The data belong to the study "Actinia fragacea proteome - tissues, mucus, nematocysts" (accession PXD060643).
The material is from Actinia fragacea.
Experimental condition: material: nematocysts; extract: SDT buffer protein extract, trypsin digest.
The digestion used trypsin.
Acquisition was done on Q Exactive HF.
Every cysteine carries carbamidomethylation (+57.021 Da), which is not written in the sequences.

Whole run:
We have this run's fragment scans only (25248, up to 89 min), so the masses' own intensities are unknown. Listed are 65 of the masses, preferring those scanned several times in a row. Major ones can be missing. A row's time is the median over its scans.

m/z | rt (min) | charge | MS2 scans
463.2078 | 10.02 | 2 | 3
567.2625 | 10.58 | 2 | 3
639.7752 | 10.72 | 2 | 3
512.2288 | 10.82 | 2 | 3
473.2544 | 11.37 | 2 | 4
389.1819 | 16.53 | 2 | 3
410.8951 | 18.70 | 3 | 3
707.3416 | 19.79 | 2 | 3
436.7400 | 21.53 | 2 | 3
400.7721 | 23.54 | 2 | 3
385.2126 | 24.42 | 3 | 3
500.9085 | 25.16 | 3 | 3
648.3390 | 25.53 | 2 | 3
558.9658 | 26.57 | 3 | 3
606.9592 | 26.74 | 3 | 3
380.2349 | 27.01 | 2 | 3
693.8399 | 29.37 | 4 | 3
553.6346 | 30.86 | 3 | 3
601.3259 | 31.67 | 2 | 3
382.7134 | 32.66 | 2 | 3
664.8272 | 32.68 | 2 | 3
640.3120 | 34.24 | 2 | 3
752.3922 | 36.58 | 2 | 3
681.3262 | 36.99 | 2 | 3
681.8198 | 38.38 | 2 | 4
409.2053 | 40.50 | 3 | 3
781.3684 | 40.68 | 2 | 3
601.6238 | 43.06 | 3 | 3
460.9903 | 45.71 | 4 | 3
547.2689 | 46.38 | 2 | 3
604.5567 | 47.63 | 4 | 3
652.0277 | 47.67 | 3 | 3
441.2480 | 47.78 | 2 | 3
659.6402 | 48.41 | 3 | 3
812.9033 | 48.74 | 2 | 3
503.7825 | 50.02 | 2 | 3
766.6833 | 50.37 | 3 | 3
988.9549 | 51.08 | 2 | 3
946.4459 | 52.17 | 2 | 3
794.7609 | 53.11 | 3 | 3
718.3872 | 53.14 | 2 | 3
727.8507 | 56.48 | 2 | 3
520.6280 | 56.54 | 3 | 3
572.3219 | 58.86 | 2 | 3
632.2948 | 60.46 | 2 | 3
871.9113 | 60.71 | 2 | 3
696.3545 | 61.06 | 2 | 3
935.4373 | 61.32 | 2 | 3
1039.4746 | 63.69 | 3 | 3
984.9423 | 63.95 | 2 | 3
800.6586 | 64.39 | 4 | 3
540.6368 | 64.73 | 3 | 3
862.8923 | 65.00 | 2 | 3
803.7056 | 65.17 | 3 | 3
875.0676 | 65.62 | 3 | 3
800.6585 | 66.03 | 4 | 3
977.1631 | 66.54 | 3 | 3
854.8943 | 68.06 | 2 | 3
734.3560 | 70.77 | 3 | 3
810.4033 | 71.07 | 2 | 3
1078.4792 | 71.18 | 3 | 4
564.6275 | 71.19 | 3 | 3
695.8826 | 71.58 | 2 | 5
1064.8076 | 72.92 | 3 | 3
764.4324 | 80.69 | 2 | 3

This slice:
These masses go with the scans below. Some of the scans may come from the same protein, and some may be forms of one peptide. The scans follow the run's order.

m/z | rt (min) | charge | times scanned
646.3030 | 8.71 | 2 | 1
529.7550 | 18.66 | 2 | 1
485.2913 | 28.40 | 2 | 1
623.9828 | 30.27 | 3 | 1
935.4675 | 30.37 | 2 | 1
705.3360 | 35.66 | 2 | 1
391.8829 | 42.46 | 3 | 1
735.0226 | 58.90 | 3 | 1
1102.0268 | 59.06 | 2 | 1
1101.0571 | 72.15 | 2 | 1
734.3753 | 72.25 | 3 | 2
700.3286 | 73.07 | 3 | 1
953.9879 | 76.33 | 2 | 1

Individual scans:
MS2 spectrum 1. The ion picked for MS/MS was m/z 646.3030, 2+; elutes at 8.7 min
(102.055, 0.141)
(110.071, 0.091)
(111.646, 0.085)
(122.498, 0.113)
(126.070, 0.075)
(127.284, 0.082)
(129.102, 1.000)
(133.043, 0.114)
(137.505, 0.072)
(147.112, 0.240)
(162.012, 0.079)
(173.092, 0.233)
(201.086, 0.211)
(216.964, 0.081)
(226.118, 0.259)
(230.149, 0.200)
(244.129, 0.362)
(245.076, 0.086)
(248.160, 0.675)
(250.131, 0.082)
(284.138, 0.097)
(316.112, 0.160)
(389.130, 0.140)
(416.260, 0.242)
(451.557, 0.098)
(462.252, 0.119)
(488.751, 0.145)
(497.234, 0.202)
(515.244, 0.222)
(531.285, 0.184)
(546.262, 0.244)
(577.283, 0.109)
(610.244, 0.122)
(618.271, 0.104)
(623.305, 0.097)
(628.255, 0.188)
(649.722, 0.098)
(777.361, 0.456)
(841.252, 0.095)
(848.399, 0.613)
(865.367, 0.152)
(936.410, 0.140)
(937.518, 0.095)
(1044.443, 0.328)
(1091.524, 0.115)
Possible peptides:
- AEDKAAEDVDTK (firm, 99%)
Peak labels: {"102.055": "immonium E", "129.102": "y_1-H2O", "147.112": "y_1", "173.092": "a_2", "201.086": "b_2", "230.149": "y_2-H2O", "244.129": "int. DK", "245.076": "int. ED", "248.160": "y_2", "316.112": "b_3", "462.252": "y_4", "488.751": "y_9 2+", "497.234": "b_5-H2O", "515.244": "b_5", "546.262": "y_10 2+", "577.283": "y_5", "777.361": "y_7", "848.399": "y_8", "1044.443": "b_10", "1091.524": "y_10"}

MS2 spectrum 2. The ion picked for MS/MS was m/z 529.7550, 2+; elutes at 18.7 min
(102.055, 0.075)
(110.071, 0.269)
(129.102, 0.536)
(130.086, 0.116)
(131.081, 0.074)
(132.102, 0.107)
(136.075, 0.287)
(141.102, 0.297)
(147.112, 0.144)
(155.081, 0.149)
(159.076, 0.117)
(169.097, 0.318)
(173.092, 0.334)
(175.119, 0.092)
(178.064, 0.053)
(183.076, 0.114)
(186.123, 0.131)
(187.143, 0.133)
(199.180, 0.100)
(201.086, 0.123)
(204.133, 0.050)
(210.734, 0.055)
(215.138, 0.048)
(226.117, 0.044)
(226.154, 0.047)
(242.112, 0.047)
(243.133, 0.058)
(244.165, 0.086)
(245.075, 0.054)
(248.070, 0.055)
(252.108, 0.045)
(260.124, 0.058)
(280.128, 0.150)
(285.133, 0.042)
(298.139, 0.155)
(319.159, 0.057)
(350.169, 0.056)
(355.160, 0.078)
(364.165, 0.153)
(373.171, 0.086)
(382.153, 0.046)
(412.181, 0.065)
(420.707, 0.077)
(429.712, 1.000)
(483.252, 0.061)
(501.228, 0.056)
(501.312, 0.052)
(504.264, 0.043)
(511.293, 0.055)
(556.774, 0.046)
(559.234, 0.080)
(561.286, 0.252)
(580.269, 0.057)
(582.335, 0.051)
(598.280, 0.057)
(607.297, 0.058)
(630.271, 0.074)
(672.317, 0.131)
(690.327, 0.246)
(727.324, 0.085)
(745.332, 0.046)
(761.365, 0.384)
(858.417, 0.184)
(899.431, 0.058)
Possible peptides:
- EAPAEGKDEL (firm, 99%)
Peak labels: {"102.055": "a_1", "132.102": "y_1", "141.102": "int. AP-CO", "169.097": "int. AP", "173.092": "a_2", "183.076": "b_2-H2O", "186.123": "int. GK", "201.086": "b_2", "243.133": "y_2-H2O", "245.075": "int. DE", "280.128": "b_3-H2O", "298.139": "b_3", "355.160": "int. PAEG", "373.171": "int. KDE", "420.707": "y_8-H2O 2+", "429.712": "y_8 2+", "483.252": "int. PAEGK", "504.264": "y_4", "561.286": "y_5", "598.280": "int. PAEGKD", "672.317": "y_6-H2O", "690.327": "y_6", "761.365": "y_7", "858.417": "y_8"}

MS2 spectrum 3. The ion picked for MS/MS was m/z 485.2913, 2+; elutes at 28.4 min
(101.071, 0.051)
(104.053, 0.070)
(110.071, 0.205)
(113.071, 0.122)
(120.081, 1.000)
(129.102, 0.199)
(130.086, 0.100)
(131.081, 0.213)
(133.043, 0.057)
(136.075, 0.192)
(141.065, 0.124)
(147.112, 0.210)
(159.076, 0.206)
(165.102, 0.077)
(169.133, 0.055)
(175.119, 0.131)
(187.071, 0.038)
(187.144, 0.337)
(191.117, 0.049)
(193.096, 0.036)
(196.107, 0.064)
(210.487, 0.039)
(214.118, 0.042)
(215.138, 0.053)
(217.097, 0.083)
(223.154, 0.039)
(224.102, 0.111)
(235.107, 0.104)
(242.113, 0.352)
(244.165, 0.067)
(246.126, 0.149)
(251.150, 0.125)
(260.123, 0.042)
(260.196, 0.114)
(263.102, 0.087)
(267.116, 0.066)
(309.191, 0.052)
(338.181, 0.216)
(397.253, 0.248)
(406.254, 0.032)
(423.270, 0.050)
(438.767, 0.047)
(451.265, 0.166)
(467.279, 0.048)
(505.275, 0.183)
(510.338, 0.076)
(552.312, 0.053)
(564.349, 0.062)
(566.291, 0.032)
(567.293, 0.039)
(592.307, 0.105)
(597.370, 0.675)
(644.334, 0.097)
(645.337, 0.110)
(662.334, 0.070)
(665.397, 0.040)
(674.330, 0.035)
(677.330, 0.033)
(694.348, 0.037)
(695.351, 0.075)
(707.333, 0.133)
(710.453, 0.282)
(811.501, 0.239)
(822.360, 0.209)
Possible peptides:
- GTTISLHLK (firm, 99%)
Peak labels: {"110.071": "immonium H", "129.102": "y_1-H2O", "130.086": "y_1-NH3", "131.081": "a_2", "141.065": "b_2-H2O", "147.112": "y_1", "159.076": "b_2", "242.113": "b_3-H2O", "260.123": "b_3", "260.196": "y_2", "338.181": "int. SLH", "397.253": "y_3", "406.254": "y_7 2+", "451.265": "int. ISLH", "510.338": "y_4", "597.370": "y_5", "710.453": "y_6", "811.501": "y_7"}
Looks chimeric with: FDDSPGGFK, 2+, precursor 485.22. Ions: b_2 263.102, y_5 505.275, y_6 592.307, y_7 707.333, y_8 822.360

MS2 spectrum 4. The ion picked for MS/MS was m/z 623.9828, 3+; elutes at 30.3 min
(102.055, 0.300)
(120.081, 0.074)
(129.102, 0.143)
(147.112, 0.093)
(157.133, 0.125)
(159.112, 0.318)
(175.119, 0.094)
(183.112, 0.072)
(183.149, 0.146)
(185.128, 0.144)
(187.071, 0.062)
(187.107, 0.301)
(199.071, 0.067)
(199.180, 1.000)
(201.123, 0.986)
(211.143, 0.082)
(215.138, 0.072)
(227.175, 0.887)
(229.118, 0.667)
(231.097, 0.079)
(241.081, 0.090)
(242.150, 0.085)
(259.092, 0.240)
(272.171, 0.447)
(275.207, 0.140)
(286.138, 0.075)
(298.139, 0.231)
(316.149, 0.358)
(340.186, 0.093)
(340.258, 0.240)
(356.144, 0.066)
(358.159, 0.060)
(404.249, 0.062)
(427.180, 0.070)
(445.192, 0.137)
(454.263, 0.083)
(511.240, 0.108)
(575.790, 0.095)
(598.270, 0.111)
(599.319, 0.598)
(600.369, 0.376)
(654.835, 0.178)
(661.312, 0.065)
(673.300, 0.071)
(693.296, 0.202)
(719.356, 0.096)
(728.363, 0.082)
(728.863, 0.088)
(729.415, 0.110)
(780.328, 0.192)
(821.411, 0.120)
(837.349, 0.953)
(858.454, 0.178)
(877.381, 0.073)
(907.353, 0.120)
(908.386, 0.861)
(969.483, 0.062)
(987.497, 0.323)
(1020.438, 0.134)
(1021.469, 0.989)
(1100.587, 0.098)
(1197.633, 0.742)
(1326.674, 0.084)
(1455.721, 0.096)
Possible peptides:
- VESVEEPIEEEPVEKK (firm, 99%)
Peak labels: {"102.055": "immonium E", "129.102": "y_1-H2O", "147.112": "y_1", "201.123": "a_2", "229.118": "b_2", "275.207": "y_2", "298.139": "b_3-H2O", "316.149": "b_3", "340.186": "int. EPI", "356.144": "int. EEP", "358.159": "int. VEE", "404.249": "y_3", "445.192": "int. ESVE", "454.263": "int. PVEK", "598.270": "int. PIEEE", "599.319": "y_10 2+", "600.369": "y_5", "654.835": "y_11-H2O 2+", "673.300": "b_6", "719.356": "y_12-H2O 2+", "728.363": "y_12 2+", "728.863": "y_12 2+ isotope", "729.415": "y_6", "821.411": "y_14 2+", "858.454": "y_7", "969.483": "y_8-H2O", "987.497": "y_8", "1100.587": "y_9", "1197.633": "y_10", "1326.674": "y_11", "1455.721": "y_12"}

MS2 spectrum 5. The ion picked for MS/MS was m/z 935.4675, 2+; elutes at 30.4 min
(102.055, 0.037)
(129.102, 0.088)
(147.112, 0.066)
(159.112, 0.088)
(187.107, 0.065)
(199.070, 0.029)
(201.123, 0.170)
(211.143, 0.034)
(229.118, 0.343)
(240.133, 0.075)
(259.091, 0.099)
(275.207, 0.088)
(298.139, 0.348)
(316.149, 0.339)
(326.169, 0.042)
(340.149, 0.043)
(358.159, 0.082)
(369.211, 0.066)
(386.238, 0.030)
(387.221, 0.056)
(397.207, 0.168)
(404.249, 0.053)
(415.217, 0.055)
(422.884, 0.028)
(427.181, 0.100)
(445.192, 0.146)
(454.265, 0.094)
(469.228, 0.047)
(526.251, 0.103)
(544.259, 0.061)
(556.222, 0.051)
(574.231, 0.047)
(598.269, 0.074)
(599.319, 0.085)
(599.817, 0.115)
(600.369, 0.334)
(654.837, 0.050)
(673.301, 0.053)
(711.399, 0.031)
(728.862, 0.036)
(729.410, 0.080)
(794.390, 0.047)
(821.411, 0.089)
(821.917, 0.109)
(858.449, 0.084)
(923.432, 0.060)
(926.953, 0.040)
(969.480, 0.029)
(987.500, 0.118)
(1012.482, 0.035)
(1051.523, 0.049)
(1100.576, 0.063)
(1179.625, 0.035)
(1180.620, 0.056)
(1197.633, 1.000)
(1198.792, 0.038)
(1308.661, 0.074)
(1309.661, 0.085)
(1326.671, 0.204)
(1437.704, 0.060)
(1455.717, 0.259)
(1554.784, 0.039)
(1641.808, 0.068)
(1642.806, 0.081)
The same neutral mass as scan 4, in a different charge state and at about the same time. Recurring here: scan 4's y_7, y_8, y_9, y_10, y_10 2+, y_11, y_12 and y_14 2+.
Possible peptides:
- VESVEEPIEEEPVEKK (firm, 99%)
Peak labels: {"102.055": "immonium E", "129.102": "y_1-H2O", "147.112": "y_1", "159.112": "int. SV-CO", "187.107": "int. SV", "201.123": "a_2", "211.143": "int. PI", "229.118": "b_2", "259.091": "int. EE", "275.207": "y_2", "298.139": "b_3-H2O", "316.149": "b_3", "326.169": "int. EPV", "340.149": "int. VEE-H2O", "358.159": "int. VEE", "386.238": "y_3-H2O", "387.221": "y_3-NH3", "397.207": "b_4-H2O", "404.249": "y_3", "415.217": "b_4", "445.192": "int. ESVE", "454.265": "int. PVEK", "469.228": "int. EEPI", "526.251": "b_5-H2O", "544.259": "b_5", "598.269": "int. PIEEE", "599.319": "y_10 2+", "599.817": "y_10 2+ isotope", "600.369": "y_5", "654.837": "y_11-H2O 2+", "673.301": "b_6", "711.399": "y_6-H2O", "729.410": "y_6", "821.411": "y_14 2+", "821.917": "y_14 2+ isotope", "858.449": "y_7", "926.953": "p-NH3 2+", "969.480": "y_8-H2O", "987.500": "y_8", "1012.482": "b_9", "1100.576": "y_9", "1179.625": "y_10-H2O", "1197.633": "y_10", "1308.661": "y_11-H2O", "1309.661": "y_11-H2O isotope", "1326.671": "y_11", "1437.704": "y_12-H2O", "1455.717": "y_12", "1554.784": "y_13", "1641.808": "y_14", "1642.806": "y_14 isotope"}

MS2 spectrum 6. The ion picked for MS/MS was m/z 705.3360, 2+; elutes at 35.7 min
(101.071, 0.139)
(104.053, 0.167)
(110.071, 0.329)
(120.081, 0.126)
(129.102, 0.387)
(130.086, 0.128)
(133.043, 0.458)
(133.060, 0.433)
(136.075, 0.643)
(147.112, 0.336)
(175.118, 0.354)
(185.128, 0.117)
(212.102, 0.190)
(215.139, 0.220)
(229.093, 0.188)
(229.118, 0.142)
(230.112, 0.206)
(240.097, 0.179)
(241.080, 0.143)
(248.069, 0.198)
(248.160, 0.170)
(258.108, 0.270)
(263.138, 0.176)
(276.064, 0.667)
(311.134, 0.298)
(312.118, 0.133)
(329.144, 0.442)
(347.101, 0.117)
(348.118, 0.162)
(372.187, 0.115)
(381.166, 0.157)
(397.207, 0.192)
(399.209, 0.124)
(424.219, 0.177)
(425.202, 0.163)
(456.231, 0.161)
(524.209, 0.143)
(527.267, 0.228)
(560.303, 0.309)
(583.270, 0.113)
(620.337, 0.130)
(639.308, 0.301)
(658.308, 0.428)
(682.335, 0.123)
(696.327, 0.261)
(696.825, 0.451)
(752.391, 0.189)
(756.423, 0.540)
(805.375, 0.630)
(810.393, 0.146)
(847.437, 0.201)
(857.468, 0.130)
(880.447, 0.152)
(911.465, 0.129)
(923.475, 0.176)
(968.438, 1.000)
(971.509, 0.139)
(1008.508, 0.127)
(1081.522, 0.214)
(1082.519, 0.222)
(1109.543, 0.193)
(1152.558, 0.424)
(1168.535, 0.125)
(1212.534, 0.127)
Possible peptides:
- QEAIYFMAGHSR (firm, 99%)
Peak labels: {"101.071": "a_1", "104.053": "immonium M", "110.071": "immonium H", "120.081": "immonium F", "136.075": "immonium Y", "175.118": "y_1", "185.128": "int. AI", "230.112": "a_2", "240.097": "b_2-H2O", "241.080": "b_2-NH3", "258.108": "b_2", "311.134": "b_3-H2O", "312.118": "b_3-NH3", "329.144": "b_3", "399.209": "y_3", "424.219": "b_4-H2O", "425.202": "b_4-NH3", "456.231": "y_4", "527.267": "y_5", "658.308": "y_6", "696.327": "p-H2O 2+", "696.825": "p-NH3 2+", "805.375": "y_7", "968.438": "y_8", "1081.522": "y_9", "1082.519": "y_9 isotope", "1152.558": "y_10"}

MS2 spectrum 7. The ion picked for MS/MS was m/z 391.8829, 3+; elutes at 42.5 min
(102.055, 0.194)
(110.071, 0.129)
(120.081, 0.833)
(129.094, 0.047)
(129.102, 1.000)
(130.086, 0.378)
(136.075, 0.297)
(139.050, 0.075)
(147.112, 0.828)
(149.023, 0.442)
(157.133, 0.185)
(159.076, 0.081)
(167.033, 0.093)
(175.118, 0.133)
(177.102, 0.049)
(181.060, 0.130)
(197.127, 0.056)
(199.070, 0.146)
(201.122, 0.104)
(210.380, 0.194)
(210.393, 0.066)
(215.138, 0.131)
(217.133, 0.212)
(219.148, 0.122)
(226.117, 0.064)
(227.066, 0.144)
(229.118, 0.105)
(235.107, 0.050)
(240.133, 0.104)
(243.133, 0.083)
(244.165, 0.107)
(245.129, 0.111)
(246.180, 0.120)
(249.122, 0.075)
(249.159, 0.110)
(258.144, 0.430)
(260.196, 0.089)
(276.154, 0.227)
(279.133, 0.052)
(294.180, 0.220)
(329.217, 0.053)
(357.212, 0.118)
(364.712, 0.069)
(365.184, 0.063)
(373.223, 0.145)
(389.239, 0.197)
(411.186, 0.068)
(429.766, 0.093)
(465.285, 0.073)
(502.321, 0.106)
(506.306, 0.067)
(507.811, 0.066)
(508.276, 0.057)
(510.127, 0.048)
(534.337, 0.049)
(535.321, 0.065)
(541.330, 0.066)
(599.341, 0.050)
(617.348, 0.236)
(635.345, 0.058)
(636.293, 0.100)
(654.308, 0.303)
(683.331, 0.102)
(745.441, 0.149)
Possible peptides:
- EDALKDLIEK (firm, 99%)
Peak labels: {"102.055": "a_1", "129.102": "y_1-H2O", "130.086": "y_1-NH3", "147.112": "y_1", "227.066": "b_2-H2O", "258.144": "y_2-H2O", "276.154": "y_2", "357.212": "int. LKD", "364.712": "y_6-NH3 2+", "373.223": "y_6 2+", "389.239": "y_3", "411.186": "b_4-H2O", "429.766": "y_7 2+", "465.285": "y_8 2+", "502.321": "y_4", "599.341": "y_5-H2O", "617.348": "y_5", "654.308": "b_6-H2O", "745.441": "y_6"}

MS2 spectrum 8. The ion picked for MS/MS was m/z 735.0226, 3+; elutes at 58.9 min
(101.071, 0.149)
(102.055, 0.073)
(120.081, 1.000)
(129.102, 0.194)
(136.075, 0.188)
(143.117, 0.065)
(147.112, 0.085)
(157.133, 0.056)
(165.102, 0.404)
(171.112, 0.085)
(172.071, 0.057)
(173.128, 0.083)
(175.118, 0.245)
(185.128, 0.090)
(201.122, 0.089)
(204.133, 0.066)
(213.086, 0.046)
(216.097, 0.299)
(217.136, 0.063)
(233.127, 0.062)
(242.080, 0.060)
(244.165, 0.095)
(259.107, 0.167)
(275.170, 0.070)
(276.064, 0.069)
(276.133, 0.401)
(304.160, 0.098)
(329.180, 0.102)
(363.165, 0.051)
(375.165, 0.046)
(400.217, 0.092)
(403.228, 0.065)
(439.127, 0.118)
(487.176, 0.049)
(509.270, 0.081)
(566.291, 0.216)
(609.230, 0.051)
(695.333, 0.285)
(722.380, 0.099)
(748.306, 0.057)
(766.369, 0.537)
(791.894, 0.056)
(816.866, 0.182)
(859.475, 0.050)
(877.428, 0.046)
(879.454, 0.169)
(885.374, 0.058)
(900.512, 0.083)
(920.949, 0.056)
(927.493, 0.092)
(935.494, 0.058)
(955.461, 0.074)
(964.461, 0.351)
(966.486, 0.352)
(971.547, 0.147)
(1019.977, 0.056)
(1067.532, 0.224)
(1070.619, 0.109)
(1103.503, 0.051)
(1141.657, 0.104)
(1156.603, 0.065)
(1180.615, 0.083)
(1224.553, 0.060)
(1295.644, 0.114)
Possible peptides:
- FQSSNSEKDLTSLAEYVER (firm, 99%)
Peak labels: {"101.071": "immonium Q", "102.055": "immonium E", "120.081": "immonium F", "136.075": "immonium Y", "157.133": "int. LA-CO", "173.128": "int. SL-CO", "175.118": "y_1", "185.128": "int. LA", "201.122": "int. SL", "259.107": "b_2-NH3", "276.133": "b_2", "304.160": "y_2", "363.165": "b_3", "403.228": "y_3", "566.291": "y_4", "695.333": "y_5", "766.369": "y_6", "877.428": "y_15 2+", "879.454": "y_7", "920.949": "y_16 2+", "955.461": "y_17-H2O 2+", "964.461": "y_17 2+", "966.486": "y_8", "1019.977": "y_18-NH3 2+", "1067.532": "y_9", "1180.615": "y_10", "1295.644": "y_11"}
Looks chimeric with: SQIAVAAAQELLQK, 2+, precursor 735.42. Ions: y_1 147.112, b_2 216.097, y_2 275.170, b_3 329.180, b_4 400.217, y_8 900.512, y_9 971.547, y_10 1070.619, y_11 1141.657

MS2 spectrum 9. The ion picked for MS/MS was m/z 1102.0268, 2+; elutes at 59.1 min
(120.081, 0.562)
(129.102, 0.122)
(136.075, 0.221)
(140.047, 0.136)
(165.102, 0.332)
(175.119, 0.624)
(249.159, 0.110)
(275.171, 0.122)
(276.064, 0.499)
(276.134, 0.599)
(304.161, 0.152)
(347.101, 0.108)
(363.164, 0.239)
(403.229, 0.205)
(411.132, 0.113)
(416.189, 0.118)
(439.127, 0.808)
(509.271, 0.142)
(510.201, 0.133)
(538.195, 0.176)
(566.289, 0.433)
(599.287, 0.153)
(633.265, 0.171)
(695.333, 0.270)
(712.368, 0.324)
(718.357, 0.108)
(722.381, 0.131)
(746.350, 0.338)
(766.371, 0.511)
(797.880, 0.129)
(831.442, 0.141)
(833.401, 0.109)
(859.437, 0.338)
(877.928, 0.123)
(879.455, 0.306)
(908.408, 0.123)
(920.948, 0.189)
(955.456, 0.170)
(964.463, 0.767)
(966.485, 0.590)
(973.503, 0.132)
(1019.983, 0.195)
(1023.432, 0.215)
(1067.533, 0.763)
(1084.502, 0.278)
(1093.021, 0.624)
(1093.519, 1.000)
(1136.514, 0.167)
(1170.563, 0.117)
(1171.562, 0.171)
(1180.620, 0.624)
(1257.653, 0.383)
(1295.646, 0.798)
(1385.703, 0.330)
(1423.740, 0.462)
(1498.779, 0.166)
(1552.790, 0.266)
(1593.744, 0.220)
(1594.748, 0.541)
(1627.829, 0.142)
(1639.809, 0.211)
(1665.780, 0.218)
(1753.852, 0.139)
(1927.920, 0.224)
Same neutral mass as scan 8, in a different charge state and at about the same time. Shared peaks include scan 8's y_6, y_7, y_8, y_9, y_10, y_11, y_16 2+ and y_17 2+.
Possible peptides:
- FQSSNSEKDLTSLAEYVER (firm, 99%)
Peak labels: {"120.081": "immonium F", "136.075": "immonium Y", "175.119": "y_1", "276.134": "b_2", "304.161": "y_2", "363.164": "b_3", "403.229": "y_3", "566.289": "y_4", "633.265": "b_6-H2O", "695.333": "y_5", "712.368": "y_12 2+", "746.350": "b_14-NH3 2+", "766.371": "y_6", "879.455": "y_7", "908.408": "b_8", "920.948": "y_16 2+", "955.456": "y_17-H2O 2+", "964.463": "y_17 2+", "966.485": "y_8", "1019.983": "y_18-NH3 2+", "1023.432": "b_9", "1067.533": "y_9", "1093.021": "p-H2O 2+", "1093.519": "p-NH3 2+", "1136.514": "b_10", "1180.620": "y_10", "1295.646": "y_11", "1423.740": "y_12", "1552.790": "y_13", "1639.809": "y_14", "1753.852": "y_15", "1927.920": "y_17"}

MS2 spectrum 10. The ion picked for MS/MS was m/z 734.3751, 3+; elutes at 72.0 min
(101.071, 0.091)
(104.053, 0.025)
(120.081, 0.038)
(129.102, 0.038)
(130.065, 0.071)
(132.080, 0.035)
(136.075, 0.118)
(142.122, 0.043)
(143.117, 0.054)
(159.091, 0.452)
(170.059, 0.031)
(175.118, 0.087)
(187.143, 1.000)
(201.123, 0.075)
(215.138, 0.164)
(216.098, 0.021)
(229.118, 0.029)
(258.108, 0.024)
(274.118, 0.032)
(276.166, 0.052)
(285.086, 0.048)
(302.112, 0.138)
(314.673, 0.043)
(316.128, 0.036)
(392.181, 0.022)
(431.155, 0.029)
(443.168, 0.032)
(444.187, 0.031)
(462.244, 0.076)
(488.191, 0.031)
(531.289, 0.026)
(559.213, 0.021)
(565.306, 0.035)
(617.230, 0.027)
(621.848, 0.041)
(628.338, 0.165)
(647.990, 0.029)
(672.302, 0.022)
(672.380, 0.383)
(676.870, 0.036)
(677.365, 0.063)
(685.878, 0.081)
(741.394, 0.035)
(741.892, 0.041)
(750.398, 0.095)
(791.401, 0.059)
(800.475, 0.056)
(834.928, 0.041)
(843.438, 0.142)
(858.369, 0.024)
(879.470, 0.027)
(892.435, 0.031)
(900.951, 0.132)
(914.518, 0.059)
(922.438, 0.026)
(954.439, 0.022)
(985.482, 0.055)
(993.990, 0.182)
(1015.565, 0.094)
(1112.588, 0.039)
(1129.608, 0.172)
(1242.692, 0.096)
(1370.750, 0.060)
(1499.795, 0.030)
Possible peptides:
- TIWDWEQLNTNKPIWTR (firm, 99%)
Peak labels: {"101.071": "immonium Q", "159.091": "immonium W", "175.118": "y_1", "187.143": "a_2", "215.138": "b_2", "216.098": "int. NT", "258.108": "int. EQ", "274.118": "int. WD-CO", "276.166": "y_2", "302.112": "int. WD", "316.128": "int. WE", "431.155": "int. DWE", "444.187": "int. WEQ", "462.244": "y_3", "488.191": "int. WDW", "559.213": "int. DWEQ", "565.306": "y_9 2+", "617.230": "int. WDWE", "621.848": "y_10 2+", "672.380": "y_5", "676.870": "y_11-H2O 2+", "677.365": "y_11-NH3 2+", "685.878": "y_11 2+", "741.394": "y_12-H2O 2+", "741.892": "y_12-NH3 2+", "750.398": "y_12 2+", "800.475": "y_6", "834.928": "y_13-NH3 2+", "843.438": "y_13 2+", "892.435": "y_14-NH3 2+", "900.951": "y_14 2+", "914.518": "y_7", "985.482": "y_15-NH3 2+", "993.990": "y_15 2+", "1015.565": "y_8", "1112.588": "y_9-NH3", "1129.608": "y_9", "1242.692": "y_10", "1370.750": "y_11", "1499.795": "y_12"}

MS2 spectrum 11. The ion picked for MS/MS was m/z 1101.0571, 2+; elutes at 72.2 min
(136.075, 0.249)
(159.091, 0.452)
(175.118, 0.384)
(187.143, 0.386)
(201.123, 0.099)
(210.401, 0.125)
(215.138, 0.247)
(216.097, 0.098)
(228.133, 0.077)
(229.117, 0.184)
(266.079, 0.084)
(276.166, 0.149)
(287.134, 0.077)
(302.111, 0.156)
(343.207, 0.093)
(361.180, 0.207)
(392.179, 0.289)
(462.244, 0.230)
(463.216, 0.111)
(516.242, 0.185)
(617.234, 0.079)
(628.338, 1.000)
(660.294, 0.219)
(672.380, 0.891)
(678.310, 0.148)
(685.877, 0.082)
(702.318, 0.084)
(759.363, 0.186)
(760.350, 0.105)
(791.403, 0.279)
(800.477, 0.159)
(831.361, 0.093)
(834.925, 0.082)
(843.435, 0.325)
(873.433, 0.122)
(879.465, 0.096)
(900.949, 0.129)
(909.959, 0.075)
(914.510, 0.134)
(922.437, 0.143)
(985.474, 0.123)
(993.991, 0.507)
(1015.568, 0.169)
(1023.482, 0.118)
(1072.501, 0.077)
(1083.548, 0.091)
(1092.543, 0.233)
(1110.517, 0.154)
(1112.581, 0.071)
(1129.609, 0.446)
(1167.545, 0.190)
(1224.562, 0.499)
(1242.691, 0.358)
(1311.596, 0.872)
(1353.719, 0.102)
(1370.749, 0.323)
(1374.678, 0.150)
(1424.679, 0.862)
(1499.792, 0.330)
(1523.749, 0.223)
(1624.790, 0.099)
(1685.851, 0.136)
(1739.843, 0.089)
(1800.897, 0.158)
The same neutral mass as scan 10, at another charge and at about the same time. The peaks in common include that scan's y_9, y_10, y_11, y_11 2+, y_12, y_13 2+, y_14 2+ and y_15 2+.
Possible peptides:
- TIWDWEQLNTNKPIWTR (firm, 99%)
Peak labels: {"159.091": "immonium W", "175.118": "y_1", "187.143": "a_2", "215.138": "b_2", "216.097": "int. NT", "228.133": "int. LN", "276.166": "y_2", "302.111": "int. WD", "462.244": "y_3", "516.242": "b_4", "617.234": "int. WDWE", "672.380": "y_5", "685.877": "y_11 2+", "702.318": "b_5", "800.477": "y_6", "831.361": "b_6", "834.925": "y_13-NH3 2+", "843.435": "y_13 2+", "900.949": "y_14 2+", "914.510": "y_7", "985.474": "y_15-NH3 2+", "993.991": "y_15 2+", "1015.568": "y_8", "1072.501": "b_8", "1092.543": "p-NH3 2+", "1112.581": "y_9-NH3", "1129.609": "y_9", "1242.691": "y_10", "1353.719": "y_11-NH3", "1370.749": "y_11", "1499.792": "y_12", "1685.851": "y_13", "1739.843": "b_14", "1800.897": "y_14"}
Looks chimeric with: DLYANTVLSGGSTMYPGIADR, 2+, precursor 1101.03. Ions: b_2 229.117, y_3 361.180, b_3 392.179, b_4 463.216, y_6 628.338, b_6 678.310, y_7 791.403, y_8 922.437, y_9 1023.482, y_10 1110.517, y_11 1167.545, y_12 1224.562, y_13 1311.596, y_14 1424.679, y_15 1523.749, y_16 1624.790

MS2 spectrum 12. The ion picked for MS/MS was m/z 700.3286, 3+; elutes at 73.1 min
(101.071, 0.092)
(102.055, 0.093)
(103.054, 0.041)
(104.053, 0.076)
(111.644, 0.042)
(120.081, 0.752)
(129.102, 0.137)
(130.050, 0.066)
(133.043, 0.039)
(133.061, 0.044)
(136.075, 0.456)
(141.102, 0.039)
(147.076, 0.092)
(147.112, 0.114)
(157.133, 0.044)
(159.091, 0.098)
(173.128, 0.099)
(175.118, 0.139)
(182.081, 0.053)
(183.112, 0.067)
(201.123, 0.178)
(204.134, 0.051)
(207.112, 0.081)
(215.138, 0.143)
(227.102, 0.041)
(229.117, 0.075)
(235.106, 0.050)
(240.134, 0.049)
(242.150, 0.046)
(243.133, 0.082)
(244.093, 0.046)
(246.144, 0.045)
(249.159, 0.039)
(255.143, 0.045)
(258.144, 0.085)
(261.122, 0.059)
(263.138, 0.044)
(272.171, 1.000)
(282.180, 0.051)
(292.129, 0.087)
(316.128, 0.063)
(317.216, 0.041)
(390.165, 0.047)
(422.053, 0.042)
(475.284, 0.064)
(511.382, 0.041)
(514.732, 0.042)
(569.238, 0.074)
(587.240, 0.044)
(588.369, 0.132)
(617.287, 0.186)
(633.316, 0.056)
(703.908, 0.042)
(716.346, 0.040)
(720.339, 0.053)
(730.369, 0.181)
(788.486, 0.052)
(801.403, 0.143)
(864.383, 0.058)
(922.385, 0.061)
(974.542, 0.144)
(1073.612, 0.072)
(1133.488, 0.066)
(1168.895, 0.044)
Possible peptides:
- QYIWESDAASFAITEDPR (good, 90%)
Peak labels: {"101.071": "a_1", "102.055": "immonium E", "120.081": "immonium F", "136.075": "immonium Y", "159.091": "immonium W", "175.118": "y_1", "207.112": "int. SF-CO", "215.138": "int. IT", "235.106": "int. SF", "255.143": "y_2-NH3", "272.171": "y_2", "292.129": "b_2", "316.128": "int. WE", "617.287": "y_5", "720.339": "b_5", "730.369": "y_6", "801.403": "y_7", "922.385": "b_7", "1133.488": "b_10-H2O"}

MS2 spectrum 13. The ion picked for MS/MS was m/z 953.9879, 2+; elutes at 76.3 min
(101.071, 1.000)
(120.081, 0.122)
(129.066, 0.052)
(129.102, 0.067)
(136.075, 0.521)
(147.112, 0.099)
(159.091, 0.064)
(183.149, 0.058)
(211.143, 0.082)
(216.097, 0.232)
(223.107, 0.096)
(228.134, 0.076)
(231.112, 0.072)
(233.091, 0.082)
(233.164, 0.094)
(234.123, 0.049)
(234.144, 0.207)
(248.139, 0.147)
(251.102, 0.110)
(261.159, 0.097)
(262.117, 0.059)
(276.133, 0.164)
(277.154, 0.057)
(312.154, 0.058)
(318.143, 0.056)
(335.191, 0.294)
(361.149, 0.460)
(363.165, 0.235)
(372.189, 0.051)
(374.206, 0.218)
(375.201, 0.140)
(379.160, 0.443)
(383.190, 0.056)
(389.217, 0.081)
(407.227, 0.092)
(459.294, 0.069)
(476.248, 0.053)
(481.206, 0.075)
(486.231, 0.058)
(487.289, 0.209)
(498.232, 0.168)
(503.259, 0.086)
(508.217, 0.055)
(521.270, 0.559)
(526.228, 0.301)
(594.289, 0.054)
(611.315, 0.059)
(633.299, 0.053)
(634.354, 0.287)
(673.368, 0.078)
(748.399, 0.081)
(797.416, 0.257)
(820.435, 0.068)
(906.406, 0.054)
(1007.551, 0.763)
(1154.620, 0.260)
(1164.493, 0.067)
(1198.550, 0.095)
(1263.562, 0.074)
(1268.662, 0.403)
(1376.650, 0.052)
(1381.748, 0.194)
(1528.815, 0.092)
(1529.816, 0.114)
Possible peptides:
- YSQFINFPIYLWTSK (firm, 99%)
Peak labels: {"101.071": "immonium Q", "120.081": "immonium F", "129.102": "y_1-H2O", "136.075": "immonium Y", "147.112": "y_1", "159.091": "immonium W", "183.149": "int. PI-CO", "211.143": "int. PI", "216.097": "int. SQ", "223.107": "a_2", "228.134": "int. IN", "233.091": "b_2-H2O", "233.164": "int. FI-CO", "234.123": "int. NF-CO", "234.144": "y_2", "248.139": "int. QF-CO", "251.102": "b_2", "261.159": "int. FI", "262.117": "int. NF", "276.133": "int. QF", "277.154": "int. IY", "335.191": "y_3", "361.149": "b_3-H2O", "363.165": "int. SQF", "374.206": "int. PIY", "375.201": "int. FIN", "379.160": "b_3", "389.217": "int. QFI", "476.248": "int. SQFI", "487.289": "int. PIYL", "498.232": "a_4", "503.259": "y_4-H2O", "508.217": "b_4-H2O", "521.270": "y_4", "526.228": "b_4", "634.354": "y_5", "673.368": "int. PIYLW", "797.416": "y_6", "1007.551": "y_8", "1154.620": "y_9", "1268.662": "y_10", "1381.748": "y_11", "1528.815": "y_12", "1529.816": "y_12 isotope"}
Looks chimeric with: ESLAMLVEEGLENCWK, 2+, precursor 954.45. Ions: y_7 906.406, y_9 1164.493, y_10 1263.562, y_11 1376.650

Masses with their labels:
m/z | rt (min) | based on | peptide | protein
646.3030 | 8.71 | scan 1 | AEDKAAEDVDTK | Endoplasmin-like (A0A6P8IX34)
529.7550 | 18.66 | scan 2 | EAPAEGKDEL | Endoplasmin-like (A0A6P8IX34)
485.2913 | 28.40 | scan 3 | GTTISLHLK | Endoplasmin-like (A0A6P8IX34)
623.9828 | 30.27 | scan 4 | VESVEEPIEEEPVEKK | Endoplasmin-like (A0A6P8IX34)
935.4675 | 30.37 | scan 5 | VESVEEPIEEEPVEKK | Endoplasmin-like (A0A6P8IX34)
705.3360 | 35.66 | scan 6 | QEAIYFMAGHSR | Endoplasmin-like (A0A6P8IX34)
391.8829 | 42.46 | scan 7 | EDALKDLIEK | Endoplasmin-like (A0A6P8IX34)
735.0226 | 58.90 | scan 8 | FQSSNSEKDLTSLAEYVER | Endoplasmin-like (A0A6P8IX34)
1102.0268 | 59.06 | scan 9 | FQSSNSEKDLTSLAEYVER | Endoplasmin-like (A0A6P8IX34)
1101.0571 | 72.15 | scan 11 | TIWDWEQLNTNKPIWTR | Endoplasmin-like (A0A6P8IX34)
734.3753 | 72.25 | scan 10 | TIWDWEQLNTNKPIWTR | Endoplasmin-like (A0A6P8IX34)
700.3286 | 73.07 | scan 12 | QYIWESDAASFAITEDPR | Endoplasmin-like (A0A6P8IX34)
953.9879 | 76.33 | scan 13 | YSQFINFPIYLWTSK | Endoplasmin-like (A0A6P8IX34)

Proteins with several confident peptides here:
- Scans 1, 2, 3, 4, 5, 6, 7, 8, 9, 10, 11, 12 and 13: 10 peptides of Endoplasmin-like (LOC116304863, A0A6P8IX34, Actinia tenebrosa). These scans cover residues 228-245, 252-260, 279-309, 366-382, 548-566, 571-582, 661-670, 825-836 and 850-859 of its 859 residues.